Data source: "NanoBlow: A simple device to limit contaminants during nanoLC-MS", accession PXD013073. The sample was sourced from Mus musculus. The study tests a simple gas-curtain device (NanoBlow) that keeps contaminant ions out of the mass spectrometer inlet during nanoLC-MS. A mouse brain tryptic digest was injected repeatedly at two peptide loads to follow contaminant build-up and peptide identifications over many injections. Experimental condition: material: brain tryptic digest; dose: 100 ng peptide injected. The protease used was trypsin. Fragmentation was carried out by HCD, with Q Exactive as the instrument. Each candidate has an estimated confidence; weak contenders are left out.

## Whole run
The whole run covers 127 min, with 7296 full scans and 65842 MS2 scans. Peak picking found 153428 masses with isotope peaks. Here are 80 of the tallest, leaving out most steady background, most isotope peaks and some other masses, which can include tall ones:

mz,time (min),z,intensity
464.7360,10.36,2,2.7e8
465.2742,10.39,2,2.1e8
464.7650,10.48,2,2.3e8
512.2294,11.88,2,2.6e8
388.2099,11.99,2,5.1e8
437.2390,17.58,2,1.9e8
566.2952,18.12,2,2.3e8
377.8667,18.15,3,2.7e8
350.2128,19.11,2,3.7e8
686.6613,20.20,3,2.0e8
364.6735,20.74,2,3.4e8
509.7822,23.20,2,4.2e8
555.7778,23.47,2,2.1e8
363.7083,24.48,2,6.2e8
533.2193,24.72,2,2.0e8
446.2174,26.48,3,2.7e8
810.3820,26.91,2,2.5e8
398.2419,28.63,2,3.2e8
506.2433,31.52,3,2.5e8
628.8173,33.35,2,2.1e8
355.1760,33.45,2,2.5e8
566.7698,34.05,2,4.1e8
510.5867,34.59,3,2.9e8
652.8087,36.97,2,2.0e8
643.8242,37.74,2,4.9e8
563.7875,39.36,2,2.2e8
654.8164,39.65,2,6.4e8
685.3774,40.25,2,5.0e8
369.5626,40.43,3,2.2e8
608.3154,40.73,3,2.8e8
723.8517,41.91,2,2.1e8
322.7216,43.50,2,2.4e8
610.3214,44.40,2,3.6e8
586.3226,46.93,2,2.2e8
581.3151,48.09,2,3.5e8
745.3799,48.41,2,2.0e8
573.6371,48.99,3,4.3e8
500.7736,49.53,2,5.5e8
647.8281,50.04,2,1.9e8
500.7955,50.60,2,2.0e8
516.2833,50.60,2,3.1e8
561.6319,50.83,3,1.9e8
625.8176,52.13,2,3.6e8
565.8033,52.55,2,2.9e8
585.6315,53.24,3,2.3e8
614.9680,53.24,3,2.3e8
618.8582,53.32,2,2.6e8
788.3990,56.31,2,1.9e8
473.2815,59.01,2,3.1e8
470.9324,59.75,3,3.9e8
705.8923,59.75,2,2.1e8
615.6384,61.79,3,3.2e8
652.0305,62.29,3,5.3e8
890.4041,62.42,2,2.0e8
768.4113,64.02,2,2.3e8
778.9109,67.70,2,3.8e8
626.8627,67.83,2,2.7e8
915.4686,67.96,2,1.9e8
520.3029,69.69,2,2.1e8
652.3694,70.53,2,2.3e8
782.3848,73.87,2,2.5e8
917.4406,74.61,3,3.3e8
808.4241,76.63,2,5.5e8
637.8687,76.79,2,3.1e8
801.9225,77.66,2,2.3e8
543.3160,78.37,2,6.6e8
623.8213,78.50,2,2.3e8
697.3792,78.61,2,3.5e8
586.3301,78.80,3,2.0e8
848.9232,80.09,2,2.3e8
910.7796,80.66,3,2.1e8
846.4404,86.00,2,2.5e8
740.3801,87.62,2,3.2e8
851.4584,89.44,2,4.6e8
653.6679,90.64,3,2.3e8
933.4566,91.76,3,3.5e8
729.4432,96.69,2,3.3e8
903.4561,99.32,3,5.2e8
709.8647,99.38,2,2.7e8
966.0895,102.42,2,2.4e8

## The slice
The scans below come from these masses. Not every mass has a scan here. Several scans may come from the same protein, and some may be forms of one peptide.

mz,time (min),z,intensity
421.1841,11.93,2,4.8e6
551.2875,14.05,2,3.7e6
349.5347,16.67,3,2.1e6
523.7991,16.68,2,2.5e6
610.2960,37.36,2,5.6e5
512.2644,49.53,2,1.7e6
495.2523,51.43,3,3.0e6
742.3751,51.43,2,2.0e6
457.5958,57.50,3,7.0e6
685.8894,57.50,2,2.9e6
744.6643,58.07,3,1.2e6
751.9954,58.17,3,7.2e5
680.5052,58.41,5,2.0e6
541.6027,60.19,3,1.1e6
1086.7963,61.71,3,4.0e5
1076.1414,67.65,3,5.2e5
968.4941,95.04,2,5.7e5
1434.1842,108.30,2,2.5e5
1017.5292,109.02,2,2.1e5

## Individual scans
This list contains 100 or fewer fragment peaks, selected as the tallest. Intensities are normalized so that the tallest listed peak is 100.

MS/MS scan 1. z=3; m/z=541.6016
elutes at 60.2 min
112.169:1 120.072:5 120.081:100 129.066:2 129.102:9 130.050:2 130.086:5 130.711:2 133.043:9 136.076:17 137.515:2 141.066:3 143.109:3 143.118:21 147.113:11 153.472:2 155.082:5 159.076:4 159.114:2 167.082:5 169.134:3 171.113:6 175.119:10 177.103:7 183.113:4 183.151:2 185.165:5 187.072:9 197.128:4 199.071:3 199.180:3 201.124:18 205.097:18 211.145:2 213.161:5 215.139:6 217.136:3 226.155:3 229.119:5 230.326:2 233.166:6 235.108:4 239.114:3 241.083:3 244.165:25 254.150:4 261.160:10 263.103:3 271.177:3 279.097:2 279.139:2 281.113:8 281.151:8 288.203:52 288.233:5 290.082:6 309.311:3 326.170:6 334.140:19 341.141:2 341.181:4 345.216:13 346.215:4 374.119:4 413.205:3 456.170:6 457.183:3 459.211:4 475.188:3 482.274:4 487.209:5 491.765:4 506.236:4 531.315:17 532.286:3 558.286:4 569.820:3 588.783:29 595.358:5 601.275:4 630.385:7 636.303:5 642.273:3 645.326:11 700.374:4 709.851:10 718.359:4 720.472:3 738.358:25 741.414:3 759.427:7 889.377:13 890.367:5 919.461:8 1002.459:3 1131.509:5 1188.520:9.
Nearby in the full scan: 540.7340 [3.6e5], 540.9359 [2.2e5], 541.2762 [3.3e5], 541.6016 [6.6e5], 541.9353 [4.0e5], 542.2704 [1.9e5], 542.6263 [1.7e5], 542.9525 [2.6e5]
Sequences that fit:
  FGEIPFRDEEDLR (confidence 99%)
Explained peaks:
120.081,F immonium
175.119,y1
177.103,a2
205.097,b2
271.177,y2-17
288.203,y2
334.140,b3
374.119,int(DEE)
588.783,y9^2+
645.326,y10^2+
709.851,y11^2+
738.358,y12^2+

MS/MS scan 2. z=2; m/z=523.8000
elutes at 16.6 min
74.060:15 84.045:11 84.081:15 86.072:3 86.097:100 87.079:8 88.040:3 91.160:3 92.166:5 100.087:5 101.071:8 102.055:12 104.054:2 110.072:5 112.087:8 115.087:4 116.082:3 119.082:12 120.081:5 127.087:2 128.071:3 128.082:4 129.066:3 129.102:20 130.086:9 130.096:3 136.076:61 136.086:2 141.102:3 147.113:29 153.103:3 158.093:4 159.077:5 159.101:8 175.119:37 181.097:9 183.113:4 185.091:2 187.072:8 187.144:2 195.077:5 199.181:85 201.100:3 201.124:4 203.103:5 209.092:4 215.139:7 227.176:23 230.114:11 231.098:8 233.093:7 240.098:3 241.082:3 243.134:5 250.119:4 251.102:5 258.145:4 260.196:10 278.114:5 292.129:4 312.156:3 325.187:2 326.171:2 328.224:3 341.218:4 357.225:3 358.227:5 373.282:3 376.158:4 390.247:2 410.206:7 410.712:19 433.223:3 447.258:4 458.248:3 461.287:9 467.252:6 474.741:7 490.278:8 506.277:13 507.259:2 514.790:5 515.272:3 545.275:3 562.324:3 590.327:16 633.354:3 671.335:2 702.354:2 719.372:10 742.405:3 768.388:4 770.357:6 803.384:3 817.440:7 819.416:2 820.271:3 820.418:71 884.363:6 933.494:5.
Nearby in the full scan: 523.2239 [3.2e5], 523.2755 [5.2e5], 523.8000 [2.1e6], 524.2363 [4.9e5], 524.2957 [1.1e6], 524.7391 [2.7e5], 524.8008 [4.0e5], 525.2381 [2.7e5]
Sequences that fit:
  LITEEASKR (confidence 99%)
Explained peaks:
74.060,T immonium
84.045,E-18 immonium
84.081,K-17 immonium
86.097,L/I immonium
102.055,E immonium
112.087,R-17 immonium
158.093,y1-17
159.077,int(AS)
175.119,y1
187.144,int(IT-28)
199.181,a2
203.103,int(TE-28)
215.139,int(IT)
227.176,b2
231.098,int(TE)
328.224,b3
390.247,y3
410.712,y7^2+
458.248,y8-18^2+
461.287,y4
467.252,y8^2+
514.790,precursor-18^2+
590.327,y5
719.372,y6
803.384,y7-17
820.418,y7
933.494,y8

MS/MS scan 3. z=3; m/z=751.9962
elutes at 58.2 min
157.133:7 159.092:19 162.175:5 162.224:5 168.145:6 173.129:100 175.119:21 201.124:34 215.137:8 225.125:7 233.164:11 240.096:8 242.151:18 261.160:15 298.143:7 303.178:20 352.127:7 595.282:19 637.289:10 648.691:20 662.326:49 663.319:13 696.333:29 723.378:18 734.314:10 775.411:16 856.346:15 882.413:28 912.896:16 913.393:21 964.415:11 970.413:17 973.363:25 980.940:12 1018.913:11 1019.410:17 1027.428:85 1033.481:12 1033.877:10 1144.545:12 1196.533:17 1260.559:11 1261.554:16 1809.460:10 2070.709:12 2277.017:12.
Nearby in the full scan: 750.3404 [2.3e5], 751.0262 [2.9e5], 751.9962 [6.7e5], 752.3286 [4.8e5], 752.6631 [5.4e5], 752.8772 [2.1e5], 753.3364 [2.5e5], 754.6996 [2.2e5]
Sequences that fit:
  TVNDLEDSYGQQWTYEQR with a sodium ion in place of a proton (+21.982 Da); the site is not settled (confidence 90%)
Explained peaks:
159.092,W immonium
173.129,a2
175.119,y1
201.124,b2
298.143,y4^2+
303.178,y2
595.282,y4
696.333,y5
856.346,y13^2+
882.413,y6
912.896,y14^2+
913.393,y14^2+ isotope
970.413,y15^2+
1018.913,y16-17^2+
1019.410,y16-17^2+ isotope
1027.428,y16^2+

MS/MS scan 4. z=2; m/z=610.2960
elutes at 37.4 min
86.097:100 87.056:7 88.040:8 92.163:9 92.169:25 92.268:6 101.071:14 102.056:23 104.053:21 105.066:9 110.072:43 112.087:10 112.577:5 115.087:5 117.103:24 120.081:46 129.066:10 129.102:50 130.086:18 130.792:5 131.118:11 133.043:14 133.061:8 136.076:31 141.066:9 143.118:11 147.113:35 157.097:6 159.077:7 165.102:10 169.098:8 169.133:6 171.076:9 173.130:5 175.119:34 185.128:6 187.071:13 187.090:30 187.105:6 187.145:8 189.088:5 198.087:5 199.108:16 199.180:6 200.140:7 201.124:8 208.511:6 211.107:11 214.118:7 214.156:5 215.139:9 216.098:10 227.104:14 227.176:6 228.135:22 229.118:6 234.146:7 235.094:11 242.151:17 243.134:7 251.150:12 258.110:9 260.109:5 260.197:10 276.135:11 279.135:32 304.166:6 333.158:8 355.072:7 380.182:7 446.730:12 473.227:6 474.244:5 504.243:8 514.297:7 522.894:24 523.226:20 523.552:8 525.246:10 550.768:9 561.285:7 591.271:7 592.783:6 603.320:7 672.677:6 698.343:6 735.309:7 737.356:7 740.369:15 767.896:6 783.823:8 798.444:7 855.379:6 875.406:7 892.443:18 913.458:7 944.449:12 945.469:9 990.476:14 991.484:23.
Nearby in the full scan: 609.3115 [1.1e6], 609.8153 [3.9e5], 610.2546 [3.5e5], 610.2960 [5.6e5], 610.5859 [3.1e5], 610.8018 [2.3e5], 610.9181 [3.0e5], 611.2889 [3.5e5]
Sequences that fit:
  FQGFHVAEER (confidence 99%)
Explained peaks:
101.071,Q immonium
102.056,E immonium
110.072,H immonium
112.087,R-17 immonium
120.081,F immonium
175.119,y1
276.135,b2
304.166,y2
333.158,b3
504.243,y4
603.320,y5
698.343,b6-18
740.369,y6
944.449,y8

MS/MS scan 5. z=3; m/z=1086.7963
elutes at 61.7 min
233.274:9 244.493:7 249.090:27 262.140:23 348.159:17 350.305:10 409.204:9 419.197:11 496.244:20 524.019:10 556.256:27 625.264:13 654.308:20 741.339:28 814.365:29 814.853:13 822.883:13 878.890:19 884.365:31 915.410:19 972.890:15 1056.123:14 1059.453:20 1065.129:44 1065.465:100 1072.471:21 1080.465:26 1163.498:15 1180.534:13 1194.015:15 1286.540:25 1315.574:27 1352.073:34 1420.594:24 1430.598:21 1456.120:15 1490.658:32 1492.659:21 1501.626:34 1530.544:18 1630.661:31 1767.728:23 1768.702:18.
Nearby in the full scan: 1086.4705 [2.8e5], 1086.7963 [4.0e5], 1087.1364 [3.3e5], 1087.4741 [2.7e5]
Sequences that fit:
  M[Oxidation]TVAHMWFDN[Deamidated]QIHEADTTEDQSGTSFDK (confidence 50%)
  M[Oxidation]TVAHMWFDNQ[Deamidated]IHEADTTEDQSGTSFDK (confidence 35%)
  M[Oxidation]TVAHMWFDNQIHEADTTEDQSGTSFDK isolated at M+1 (confidence 15%)
Explained peaks for the first candidate:
249.090,b2
262.140,y2
348.159,b3
409.204,y3
419.197,b4
496.244,y4
556.256,b5
654.308,y6
741.339,y7
814.853,b13^2+
884.365,y16^2+
1065.465,precursor-64^3+
1286.540,y22^2+
1315.574,y12
1352.073,y23^2+
1420.594,y24^2+
1430.598,y13
1456.120,y25^2+
1501.626,y14
1630.661,y15
1767.728,y16

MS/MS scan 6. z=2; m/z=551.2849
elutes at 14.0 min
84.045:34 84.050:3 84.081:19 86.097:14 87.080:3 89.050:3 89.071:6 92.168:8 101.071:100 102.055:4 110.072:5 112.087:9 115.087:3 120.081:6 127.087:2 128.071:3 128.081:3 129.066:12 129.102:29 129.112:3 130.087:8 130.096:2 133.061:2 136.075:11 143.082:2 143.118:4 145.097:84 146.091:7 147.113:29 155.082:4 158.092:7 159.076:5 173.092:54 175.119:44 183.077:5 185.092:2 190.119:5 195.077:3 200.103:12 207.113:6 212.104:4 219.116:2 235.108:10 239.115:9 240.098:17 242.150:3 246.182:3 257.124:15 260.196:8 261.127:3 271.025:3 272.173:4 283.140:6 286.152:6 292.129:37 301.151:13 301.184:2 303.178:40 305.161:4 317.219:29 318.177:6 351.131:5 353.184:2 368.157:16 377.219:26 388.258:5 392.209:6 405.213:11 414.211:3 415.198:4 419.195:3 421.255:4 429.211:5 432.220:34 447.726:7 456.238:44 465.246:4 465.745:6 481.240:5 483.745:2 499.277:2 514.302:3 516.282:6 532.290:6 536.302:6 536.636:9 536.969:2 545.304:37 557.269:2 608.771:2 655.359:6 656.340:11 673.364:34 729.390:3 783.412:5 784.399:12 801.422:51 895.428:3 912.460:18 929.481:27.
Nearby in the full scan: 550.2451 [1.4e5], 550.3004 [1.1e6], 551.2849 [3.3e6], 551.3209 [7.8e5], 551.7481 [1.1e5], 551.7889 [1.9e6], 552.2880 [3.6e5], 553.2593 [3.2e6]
Sequences that fit:
  TAQQQLEQR (confidence 99%)
Explained peaks:
84.045,E-18 immonium
86.097,L/I immonium
101.071,Q immonium
102.055,E immonium
112.087,R-17 immonium
145.097,a2
155.082,b2-18
158.092,y1-17
173.092,b2
175.119,y1
200.103,int(AQ)
242.150,int(QL)
257.124,int(QQ)
283.140,b3-18
286.152,y2-17
301.151,b3
303.178,y2
392.209,y6-18^2+
414.211,y3-18
415.198,y3-17
429.211,b4
432.220,y3
456.238,y7-18^2+
465.246,y7^2+
545.304,y4
557.269,b5
655.359,y5-18
656.340,y5-17
673.364,y5
783.412,y6-18
784.399,y6-17
801.422,y6
912.460,y7-17
929.481,y7

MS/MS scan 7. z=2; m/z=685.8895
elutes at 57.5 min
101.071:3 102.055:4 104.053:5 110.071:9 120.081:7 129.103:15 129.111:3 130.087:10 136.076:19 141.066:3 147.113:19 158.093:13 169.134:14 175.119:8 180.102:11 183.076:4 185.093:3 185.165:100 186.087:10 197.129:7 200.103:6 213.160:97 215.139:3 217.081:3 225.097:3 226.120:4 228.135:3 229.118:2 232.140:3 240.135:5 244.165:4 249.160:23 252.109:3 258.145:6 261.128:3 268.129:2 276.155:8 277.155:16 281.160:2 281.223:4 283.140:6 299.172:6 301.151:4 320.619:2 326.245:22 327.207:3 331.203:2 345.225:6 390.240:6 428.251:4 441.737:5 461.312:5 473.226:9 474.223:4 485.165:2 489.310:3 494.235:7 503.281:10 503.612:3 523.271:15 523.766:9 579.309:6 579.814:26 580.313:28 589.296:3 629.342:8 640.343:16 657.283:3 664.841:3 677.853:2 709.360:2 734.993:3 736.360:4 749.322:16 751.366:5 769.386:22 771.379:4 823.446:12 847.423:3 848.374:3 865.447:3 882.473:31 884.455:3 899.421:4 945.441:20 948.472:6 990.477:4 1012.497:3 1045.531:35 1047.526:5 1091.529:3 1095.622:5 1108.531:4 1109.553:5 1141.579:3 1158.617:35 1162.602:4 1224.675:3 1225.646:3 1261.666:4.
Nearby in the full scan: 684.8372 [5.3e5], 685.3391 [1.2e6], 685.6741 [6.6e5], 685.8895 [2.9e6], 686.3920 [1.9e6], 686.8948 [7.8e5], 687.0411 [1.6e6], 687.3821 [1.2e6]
Sequences that fit:
  LVLYLEHNLEK (confidence 99%)
Explained peaks:
102.055,E immonium
110.071,H immonium
129.103,y1-18
130.087,y1-17
136.076,Y immonium
147.113,y1
185.165,a2
213.160,b2
228.135,int(NL)
249.160,int(LY-28)
252.109,int(HN)
258.145,y2-18
276.155,y2
277.155,int(LY)
326.245,b3
390.240,int(LYL)
441.737,y7^2+
461.312,a4
489.310,b4
494.235,int(LEHN)
503.281,y4
523.271,y8^2+
579.814,y9^2+
580.313,y9^2+ isotope
629.342,y10^2+
640.343,y5
751.366,y6-18
769.386,y6
865.447,y7-17
882.473,y7
1045.531,y8
1095.622,b9
1141.579,y9-17
1158.617,y9
1224.675,b10
Looks chimeric with: NALVSHLDGTTPVC[Carbamidomethyl]EDIGR, charge 3, m/z 685.34; its peaks: y1 175.119, b2 186.087, y2 232.140, b3 299.172, y3 345.225, y5 589.296, y6 749.322, y8 945.441, b11 1109.553

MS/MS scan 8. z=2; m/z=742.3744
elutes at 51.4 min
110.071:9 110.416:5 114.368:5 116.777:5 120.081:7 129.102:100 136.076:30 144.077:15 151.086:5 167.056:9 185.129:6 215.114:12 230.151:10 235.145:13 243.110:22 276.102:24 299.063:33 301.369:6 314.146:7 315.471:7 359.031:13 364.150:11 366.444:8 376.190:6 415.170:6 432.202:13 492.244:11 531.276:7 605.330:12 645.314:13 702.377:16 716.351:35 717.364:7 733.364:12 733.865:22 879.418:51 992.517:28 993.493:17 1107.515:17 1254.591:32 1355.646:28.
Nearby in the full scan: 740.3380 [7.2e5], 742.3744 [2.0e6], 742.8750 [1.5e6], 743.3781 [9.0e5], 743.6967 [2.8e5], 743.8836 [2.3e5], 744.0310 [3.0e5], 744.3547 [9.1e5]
Sequences that fit:
  KTFDLYANVRPC[Carbamidomethyl] (confidence 99%)
Explained peaks:
120.081,F immonium
136.076,Y immonium
230.151,b2
276.102,y2
364.150,int(TFD)
376.190,b6-17^2+
415.170,y3-17
432.202,y3
492.244,b4
531.276,y4
605.330,b5
645.314,y5
716.351,y6
733.364,precursor-18^2+
733.865,precursor-17^2+
879.418,y7
1107.515,y9
1254.591,y10
1355.646,y11

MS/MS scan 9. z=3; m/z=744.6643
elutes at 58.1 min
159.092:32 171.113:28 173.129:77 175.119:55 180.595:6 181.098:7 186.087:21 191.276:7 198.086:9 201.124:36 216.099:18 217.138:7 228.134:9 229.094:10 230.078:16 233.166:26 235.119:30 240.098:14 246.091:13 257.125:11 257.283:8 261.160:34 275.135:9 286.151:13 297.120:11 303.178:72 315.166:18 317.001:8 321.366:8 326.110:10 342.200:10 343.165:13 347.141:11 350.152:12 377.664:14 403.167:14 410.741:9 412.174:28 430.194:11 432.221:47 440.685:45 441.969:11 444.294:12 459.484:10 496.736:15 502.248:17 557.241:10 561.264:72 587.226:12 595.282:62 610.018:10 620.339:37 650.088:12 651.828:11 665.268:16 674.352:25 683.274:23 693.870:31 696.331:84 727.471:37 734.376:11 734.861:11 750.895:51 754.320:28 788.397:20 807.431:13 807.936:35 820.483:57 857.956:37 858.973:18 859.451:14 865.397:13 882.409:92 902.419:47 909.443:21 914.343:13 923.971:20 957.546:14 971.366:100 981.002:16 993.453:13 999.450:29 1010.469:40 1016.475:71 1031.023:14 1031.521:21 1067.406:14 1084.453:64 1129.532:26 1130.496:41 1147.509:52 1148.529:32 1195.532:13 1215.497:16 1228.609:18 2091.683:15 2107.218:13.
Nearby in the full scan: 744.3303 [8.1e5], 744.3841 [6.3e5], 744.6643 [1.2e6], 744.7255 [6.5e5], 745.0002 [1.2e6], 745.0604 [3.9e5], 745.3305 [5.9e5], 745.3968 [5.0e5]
Relative to scan 3, this peptide measures about 22.00 Da lighter. The peaks in common include scan 3's b2, y1, y2, y4, y5 and y6.
Sequences that fit:
  TVNDLEDSYGQQWTYEQR (confidence 99%)
Explained peaks:
159.092,W immonium
173.129,a2
175.119,y1
201.124,b2
286.151,y2-17
303.178,y2
315.166,b3
430.194,b4
432.221,y3
496.736,y7-18^2+
595.282,y4
696.331,y5
882.409,y6
1010.469,y7
Looks chimeric with: HPDFADAC[Carbamidomethyl]GLMNNNIEEQR, charge 3, m/z 744.32; its peaks: b2 235.119, y4 561.264, b6 683.274, b7 754.320, b8 914.343, b9 971.366, y8 1016.475, b10 1084.453, y9 1147.509, b11 1215.497

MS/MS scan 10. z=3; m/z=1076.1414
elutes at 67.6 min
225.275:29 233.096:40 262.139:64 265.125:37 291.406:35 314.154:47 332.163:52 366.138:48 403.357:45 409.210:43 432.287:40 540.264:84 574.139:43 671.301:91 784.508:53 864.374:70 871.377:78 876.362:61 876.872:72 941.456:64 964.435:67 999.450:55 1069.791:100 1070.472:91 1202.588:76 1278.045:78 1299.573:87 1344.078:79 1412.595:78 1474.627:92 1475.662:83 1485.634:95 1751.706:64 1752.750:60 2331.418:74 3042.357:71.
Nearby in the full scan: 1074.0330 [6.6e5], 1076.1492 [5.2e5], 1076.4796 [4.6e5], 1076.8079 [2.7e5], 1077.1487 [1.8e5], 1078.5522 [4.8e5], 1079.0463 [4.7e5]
Sequences that fit:
  MTVAHMWFDN[Deamidated]QIHEADTTEDQSGATFDK (confidence 50%)
  MTVAHMWFDNQ[Deamidated]IHEADTTEDQSGATFDK (confidence 30%)
  other (confidence 20%)
Explained peaks for the first candidate:
233.096,b2
262.139,y2
314.154,b3-18
332.163,b3
409.210,y3
540.264,b5
671.301,b6
871.377,b14^2+
876.362,y16^2+
876.872,y16^2+ isotope
1070.472,precursor-17^3+
1299.573,y12
1344.078,y23^2+
1412.595,y24^2+
1474.627,b26-17^2+
1475.662,b12
1485.634,y14
1751.706,y16

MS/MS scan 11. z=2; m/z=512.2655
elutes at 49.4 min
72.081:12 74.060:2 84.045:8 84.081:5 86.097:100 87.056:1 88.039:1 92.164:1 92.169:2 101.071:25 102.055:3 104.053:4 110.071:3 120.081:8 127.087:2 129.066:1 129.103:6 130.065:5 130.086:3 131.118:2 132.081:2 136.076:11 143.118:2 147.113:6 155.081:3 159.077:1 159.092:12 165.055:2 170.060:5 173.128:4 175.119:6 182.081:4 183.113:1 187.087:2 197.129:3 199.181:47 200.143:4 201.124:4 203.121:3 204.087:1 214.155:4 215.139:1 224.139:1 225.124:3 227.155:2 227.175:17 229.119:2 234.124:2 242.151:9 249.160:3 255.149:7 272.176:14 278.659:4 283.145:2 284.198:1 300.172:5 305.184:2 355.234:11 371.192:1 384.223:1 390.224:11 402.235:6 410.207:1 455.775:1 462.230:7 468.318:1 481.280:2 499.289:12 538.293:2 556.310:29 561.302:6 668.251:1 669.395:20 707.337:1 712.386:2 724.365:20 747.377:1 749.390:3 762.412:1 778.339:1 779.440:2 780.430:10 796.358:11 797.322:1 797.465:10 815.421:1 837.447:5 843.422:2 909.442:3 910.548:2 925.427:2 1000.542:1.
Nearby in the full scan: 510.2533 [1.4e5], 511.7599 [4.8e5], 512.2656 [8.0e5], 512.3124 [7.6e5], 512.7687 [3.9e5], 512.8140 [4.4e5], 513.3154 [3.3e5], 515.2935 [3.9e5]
Sequences that fit:
  WLYVGTER (confidence 99%)
Explained peaks:
72.081,V immonium
74.060,T immonium
84.045,E-18 immonium
86.097,L/I immonium
102.055,E immonium
136.076,Y immonium
159.092,W immonium
175.119,y1
272.176,a2
300.172,b2
462.230,y4
561.302,y5
707.337,y6-17
724.365,y6
837.447,y7
Looks chimeric with: ILQLGPPGTK, charge 2, m/z 512.32; its peaks: y1 147.113, b2 227.175, y3 305.184, b3 355.234, y4 402.235, b4 468.318, y5 499.289, y6 556.310, y7 669.395

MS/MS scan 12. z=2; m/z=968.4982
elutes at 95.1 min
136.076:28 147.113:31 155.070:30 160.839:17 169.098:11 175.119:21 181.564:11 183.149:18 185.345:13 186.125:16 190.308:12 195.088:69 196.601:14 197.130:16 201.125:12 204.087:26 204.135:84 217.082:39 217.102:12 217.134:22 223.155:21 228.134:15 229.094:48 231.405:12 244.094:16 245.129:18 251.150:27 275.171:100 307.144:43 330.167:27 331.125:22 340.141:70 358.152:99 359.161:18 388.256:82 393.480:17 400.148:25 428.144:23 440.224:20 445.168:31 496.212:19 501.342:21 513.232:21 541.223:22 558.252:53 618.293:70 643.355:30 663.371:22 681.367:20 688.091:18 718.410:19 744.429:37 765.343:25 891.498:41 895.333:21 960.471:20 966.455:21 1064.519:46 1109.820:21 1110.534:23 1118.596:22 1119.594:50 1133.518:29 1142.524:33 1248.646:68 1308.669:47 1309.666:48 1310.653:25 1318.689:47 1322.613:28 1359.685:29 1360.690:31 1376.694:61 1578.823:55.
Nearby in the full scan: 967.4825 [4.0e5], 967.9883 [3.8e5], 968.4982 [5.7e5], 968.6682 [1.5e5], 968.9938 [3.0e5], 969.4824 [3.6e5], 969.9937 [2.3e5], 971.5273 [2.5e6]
Sequences that fit:
  HGYPLILYDVFPDVC[Carbamidomethyl]K (confidence 90%)
Explained peaks:
136.076,Y immonium
147.113,y1
195.088,b2
307.144,y2
340.141,b3-18
358.152,b3
618.293,y5
663.371,b6-18
681.367,b6
1142.524,y9
1318.689,b11
1578.823,y13

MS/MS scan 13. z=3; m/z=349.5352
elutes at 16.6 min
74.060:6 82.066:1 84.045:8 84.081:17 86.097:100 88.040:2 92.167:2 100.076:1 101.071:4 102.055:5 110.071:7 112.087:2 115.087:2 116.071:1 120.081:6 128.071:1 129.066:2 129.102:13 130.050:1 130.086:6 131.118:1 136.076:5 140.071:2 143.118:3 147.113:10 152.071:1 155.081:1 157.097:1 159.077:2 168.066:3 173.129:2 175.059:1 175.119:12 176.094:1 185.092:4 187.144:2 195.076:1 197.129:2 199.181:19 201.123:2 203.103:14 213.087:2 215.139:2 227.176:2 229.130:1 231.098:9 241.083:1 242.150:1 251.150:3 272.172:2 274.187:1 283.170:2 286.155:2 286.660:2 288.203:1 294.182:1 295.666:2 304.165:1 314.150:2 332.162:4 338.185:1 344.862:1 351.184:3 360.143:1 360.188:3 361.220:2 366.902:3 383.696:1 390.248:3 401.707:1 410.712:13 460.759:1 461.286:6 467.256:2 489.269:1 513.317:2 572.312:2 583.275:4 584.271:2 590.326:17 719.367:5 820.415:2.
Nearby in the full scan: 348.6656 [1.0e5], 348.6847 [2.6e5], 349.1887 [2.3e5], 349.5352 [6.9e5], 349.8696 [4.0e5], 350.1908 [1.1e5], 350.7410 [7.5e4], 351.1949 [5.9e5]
The same neutral mass as scan 2, in a different charge state and at about the same time. Recurring here: that scan's y1, y3, y4, y5, y6, y7, y7^2+ and y8^2+.
Sequences that fit:
  LITEEASKR (confidence 99%)
Explained peaks:
74.060,T immonium
84.045,E-18 immonium
84.081,K-17 immonium
86.097,L/I immonium
102.055,E immonium
112.087,R-17 immonium
159.077,int(AS)
175.119,y1
187.144,int(IT-28)
197.129,int(IT-18)
199.181,a2
203.103,int(TE-28)
213.087,int(TE-18)
215.139,int(IT)
227.176,b2
231.098,int(TE)
286.660,y5-18^2+
295.666,y5^2+
351.184,y6-18^2+
360.143,int(TEE)
360.188,y6^2+
390.248,y3
401.707,y7-18^2+
410.712,y7^2+
461.286,y4
467.256,y8^2+
572.312,y5-18
590.326,y5
719.367,y6
820.415,y7

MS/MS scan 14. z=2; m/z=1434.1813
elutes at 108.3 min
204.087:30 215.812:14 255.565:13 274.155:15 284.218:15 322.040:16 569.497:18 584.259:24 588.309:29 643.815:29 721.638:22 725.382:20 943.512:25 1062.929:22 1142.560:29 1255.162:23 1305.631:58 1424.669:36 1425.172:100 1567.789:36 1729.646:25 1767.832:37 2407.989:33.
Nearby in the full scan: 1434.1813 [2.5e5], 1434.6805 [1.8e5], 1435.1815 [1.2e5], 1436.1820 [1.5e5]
Sequences that fit:
  EQPLDEEMKEAFQ[Deamidated]NAYLELGGLGER (confidence 25%)
  EQPLDEEMKEAFQN[Deamidated]AYLELGGLGER (confidence 25%)
  other (confidence 50%)
Explained peaks for the first candidate:
584.259,int(PLDEE)
588.309,y6
943.512,y9
1305.631,y23^2+
1425.172,precursor-18^2+
1567.789,y14
1767.832,y16

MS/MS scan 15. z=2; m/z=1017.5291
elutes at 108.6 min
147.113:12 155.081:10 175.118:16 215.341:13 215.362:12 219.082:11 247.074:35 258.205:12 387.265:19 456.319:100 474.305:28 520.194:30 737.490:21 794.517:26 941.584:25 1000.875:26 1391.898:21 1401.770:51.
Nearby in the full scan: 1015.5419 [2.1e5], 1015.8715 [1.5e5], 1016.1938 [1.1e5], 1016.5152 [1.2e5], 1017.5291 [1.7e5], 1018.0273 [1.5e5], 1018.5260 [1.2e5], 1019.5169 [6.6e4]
Sequences that fit:
  DMLC[Carbamidomethyl]ITEETFGPLAPVIK (confidence 90%)
Explained peaks:
147.113,y1
155.081,int(GP)
219.082,a2
247.074,b2
456.319,y4
520.194,b4
737.490,y7
794.517,y8
941.584,y9
1401.770,y13

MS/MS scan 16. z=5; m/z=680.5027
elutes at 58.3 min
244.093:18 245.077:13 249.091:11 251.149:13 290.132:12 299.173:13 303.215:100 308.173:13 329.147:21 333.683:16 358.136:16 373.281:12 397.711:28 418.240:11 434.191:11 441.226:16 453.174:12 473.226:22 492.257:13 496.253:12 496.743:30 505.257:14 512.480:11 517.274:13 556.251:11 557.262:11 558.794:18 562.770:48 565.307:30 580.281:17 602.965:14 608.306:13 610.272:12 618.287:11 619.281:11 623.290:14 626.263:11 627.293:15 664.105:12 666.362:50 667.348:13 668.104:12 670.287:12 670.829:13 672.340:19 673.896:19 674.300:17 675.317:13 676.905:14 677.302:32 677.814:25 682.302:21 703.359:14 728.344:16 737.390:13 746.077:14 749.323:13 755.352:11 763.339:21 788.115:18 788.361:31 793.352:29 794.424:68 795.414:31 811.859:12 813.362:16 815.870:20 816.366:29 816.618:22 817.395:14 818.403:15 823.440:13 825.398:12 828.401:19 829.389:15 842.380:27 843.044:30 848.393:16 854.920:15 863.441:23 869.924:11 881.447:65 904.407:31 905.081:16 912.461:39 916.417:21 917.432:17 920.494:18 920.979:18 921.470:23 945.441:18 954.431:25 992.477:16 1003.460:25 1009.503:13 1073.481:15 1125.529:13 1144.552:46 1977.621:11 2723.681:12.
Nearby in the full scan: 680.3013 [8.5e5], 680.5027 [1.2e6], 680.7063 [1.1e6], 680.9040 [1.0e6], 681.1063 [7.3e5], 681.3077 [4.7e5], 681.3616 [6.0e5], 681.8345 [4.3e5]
Sequences that fit:
  M[Oxidation]TVAHMWFDN[Deamidated]QIHEADTTEDQSGATFDKR (confidence 40%)
  M[Oxidation]TVAHMWFDNQIHEADTTEDQSGATFDKR isolated at M+1 (confidence 35%)
  M[Oxidation]TVAHMWFDNQ[Deamidated]IHEADTTEDQSGATFDKR (confidence 15%)
Explained peaks for the first candidate:
249.091,b2
303.215,y2
308.173,int(VAH)
333.683,y5^2+
397.711,y7^2+
418.240,y3
441.226,y8^2+
453.174,int(HEAD)
492.257,b5-64
496.253,y9-18^2+
496.743,y9-17^2+
505.257,y9^2+
556.251,b5
562.770,y10^2+
565.307,y4
610.272,b15^3+
618.287,y11-18^2+
627.293,y11^2+
666.362,y5
674.300,y18^3+
676.905,precursor-18^5+
677.814,y12^2+
682.302,b17^3+
728.344,y13^2+
737.390,y6
755.352,y20^3+
794.424,y7
863.441,y8-18
881.447,y8
954.431,y17^2+
992.477,y9-17
1009.503,y9

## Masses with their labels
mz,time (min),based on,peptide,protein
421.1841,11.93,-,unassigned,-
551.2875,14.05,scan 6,TAQQQLEQR,Ermn
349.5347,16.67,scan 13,LITEEASKR,Idh3a
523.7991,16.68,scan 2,LITEEASKR,Idh3a
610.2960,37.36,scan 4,FQGFHVAEER,Plcb4
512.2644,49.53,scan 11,WLYVGTER,Stxbp5l (or a close relative)
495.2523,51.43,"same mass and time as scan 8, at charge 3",KTFDLYANVRPC[Carbamidomethyl],Idh3a
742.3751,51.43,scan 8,KTFDLYANVRPC[Carbamidomethyl],Idh3a
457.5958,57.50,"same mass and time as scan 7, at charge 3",LVLYLEHNLEK,Psap
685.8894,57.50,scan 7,LVLYLEHNLEK,Psap
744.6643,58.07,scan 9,TVNDLEDSYGQQWTYEQR,Atp1a3
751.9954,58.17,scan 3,"TVNDLEDSYGQQWTYEQR plus a sodium ion in place of a proton (+21.982 Da), site not determined",Atp1a3
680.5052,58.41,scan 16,M[Oxidation]TVAHMWFDN[Deamidated]QIHEADTTEDQSGATFDKR (modification uncertain),Atp1a2
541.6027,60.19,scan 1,FGEIPFRDEEDLR,Dusp15
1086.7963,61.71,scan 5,M[Oxidation]TVAHMWFDN[Deamidated]QIHEADTTEDQSGTSFDK (modification uncertain),Atp1a3
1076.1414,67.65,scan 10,MTVAHMWFDN[Deamidated]QIHEADTTEDQSGATFDK (uncertain),"Atp1a2, if the peptide is right"
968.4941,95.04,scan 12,HGYPLILYDVFPDVC[Carbamidomethyl]K,Hibadh
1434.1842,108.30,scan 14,EQPLDEEMKEAFQ[Deamidated]NAYLELGGLGER (only a guess),"Atp1a3, if the peptide is right"
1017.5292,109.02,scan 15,DMLC[Carbamidomethyl]ITEETFGPLAPVIK,Aldh5a1

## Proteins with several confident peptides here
- Scans 2, 8 and 13: 2 peptides of Isocitrate dehydrogenase [NAD] subunit alpha, mitochondrial (Idh3a, Q9D6R2). These scans cover residues 116-127 and 170-178 of its 366 residues.
- Scans 3, 5 and 9: 2 peptides of Sodium/potassium-transporting ATPase subunit alpha-3 (Atp1a3, Q6PIC6). These scans cover residues 376-403 and 884-901 of its 1013 residues. Scan 14 may belong here too.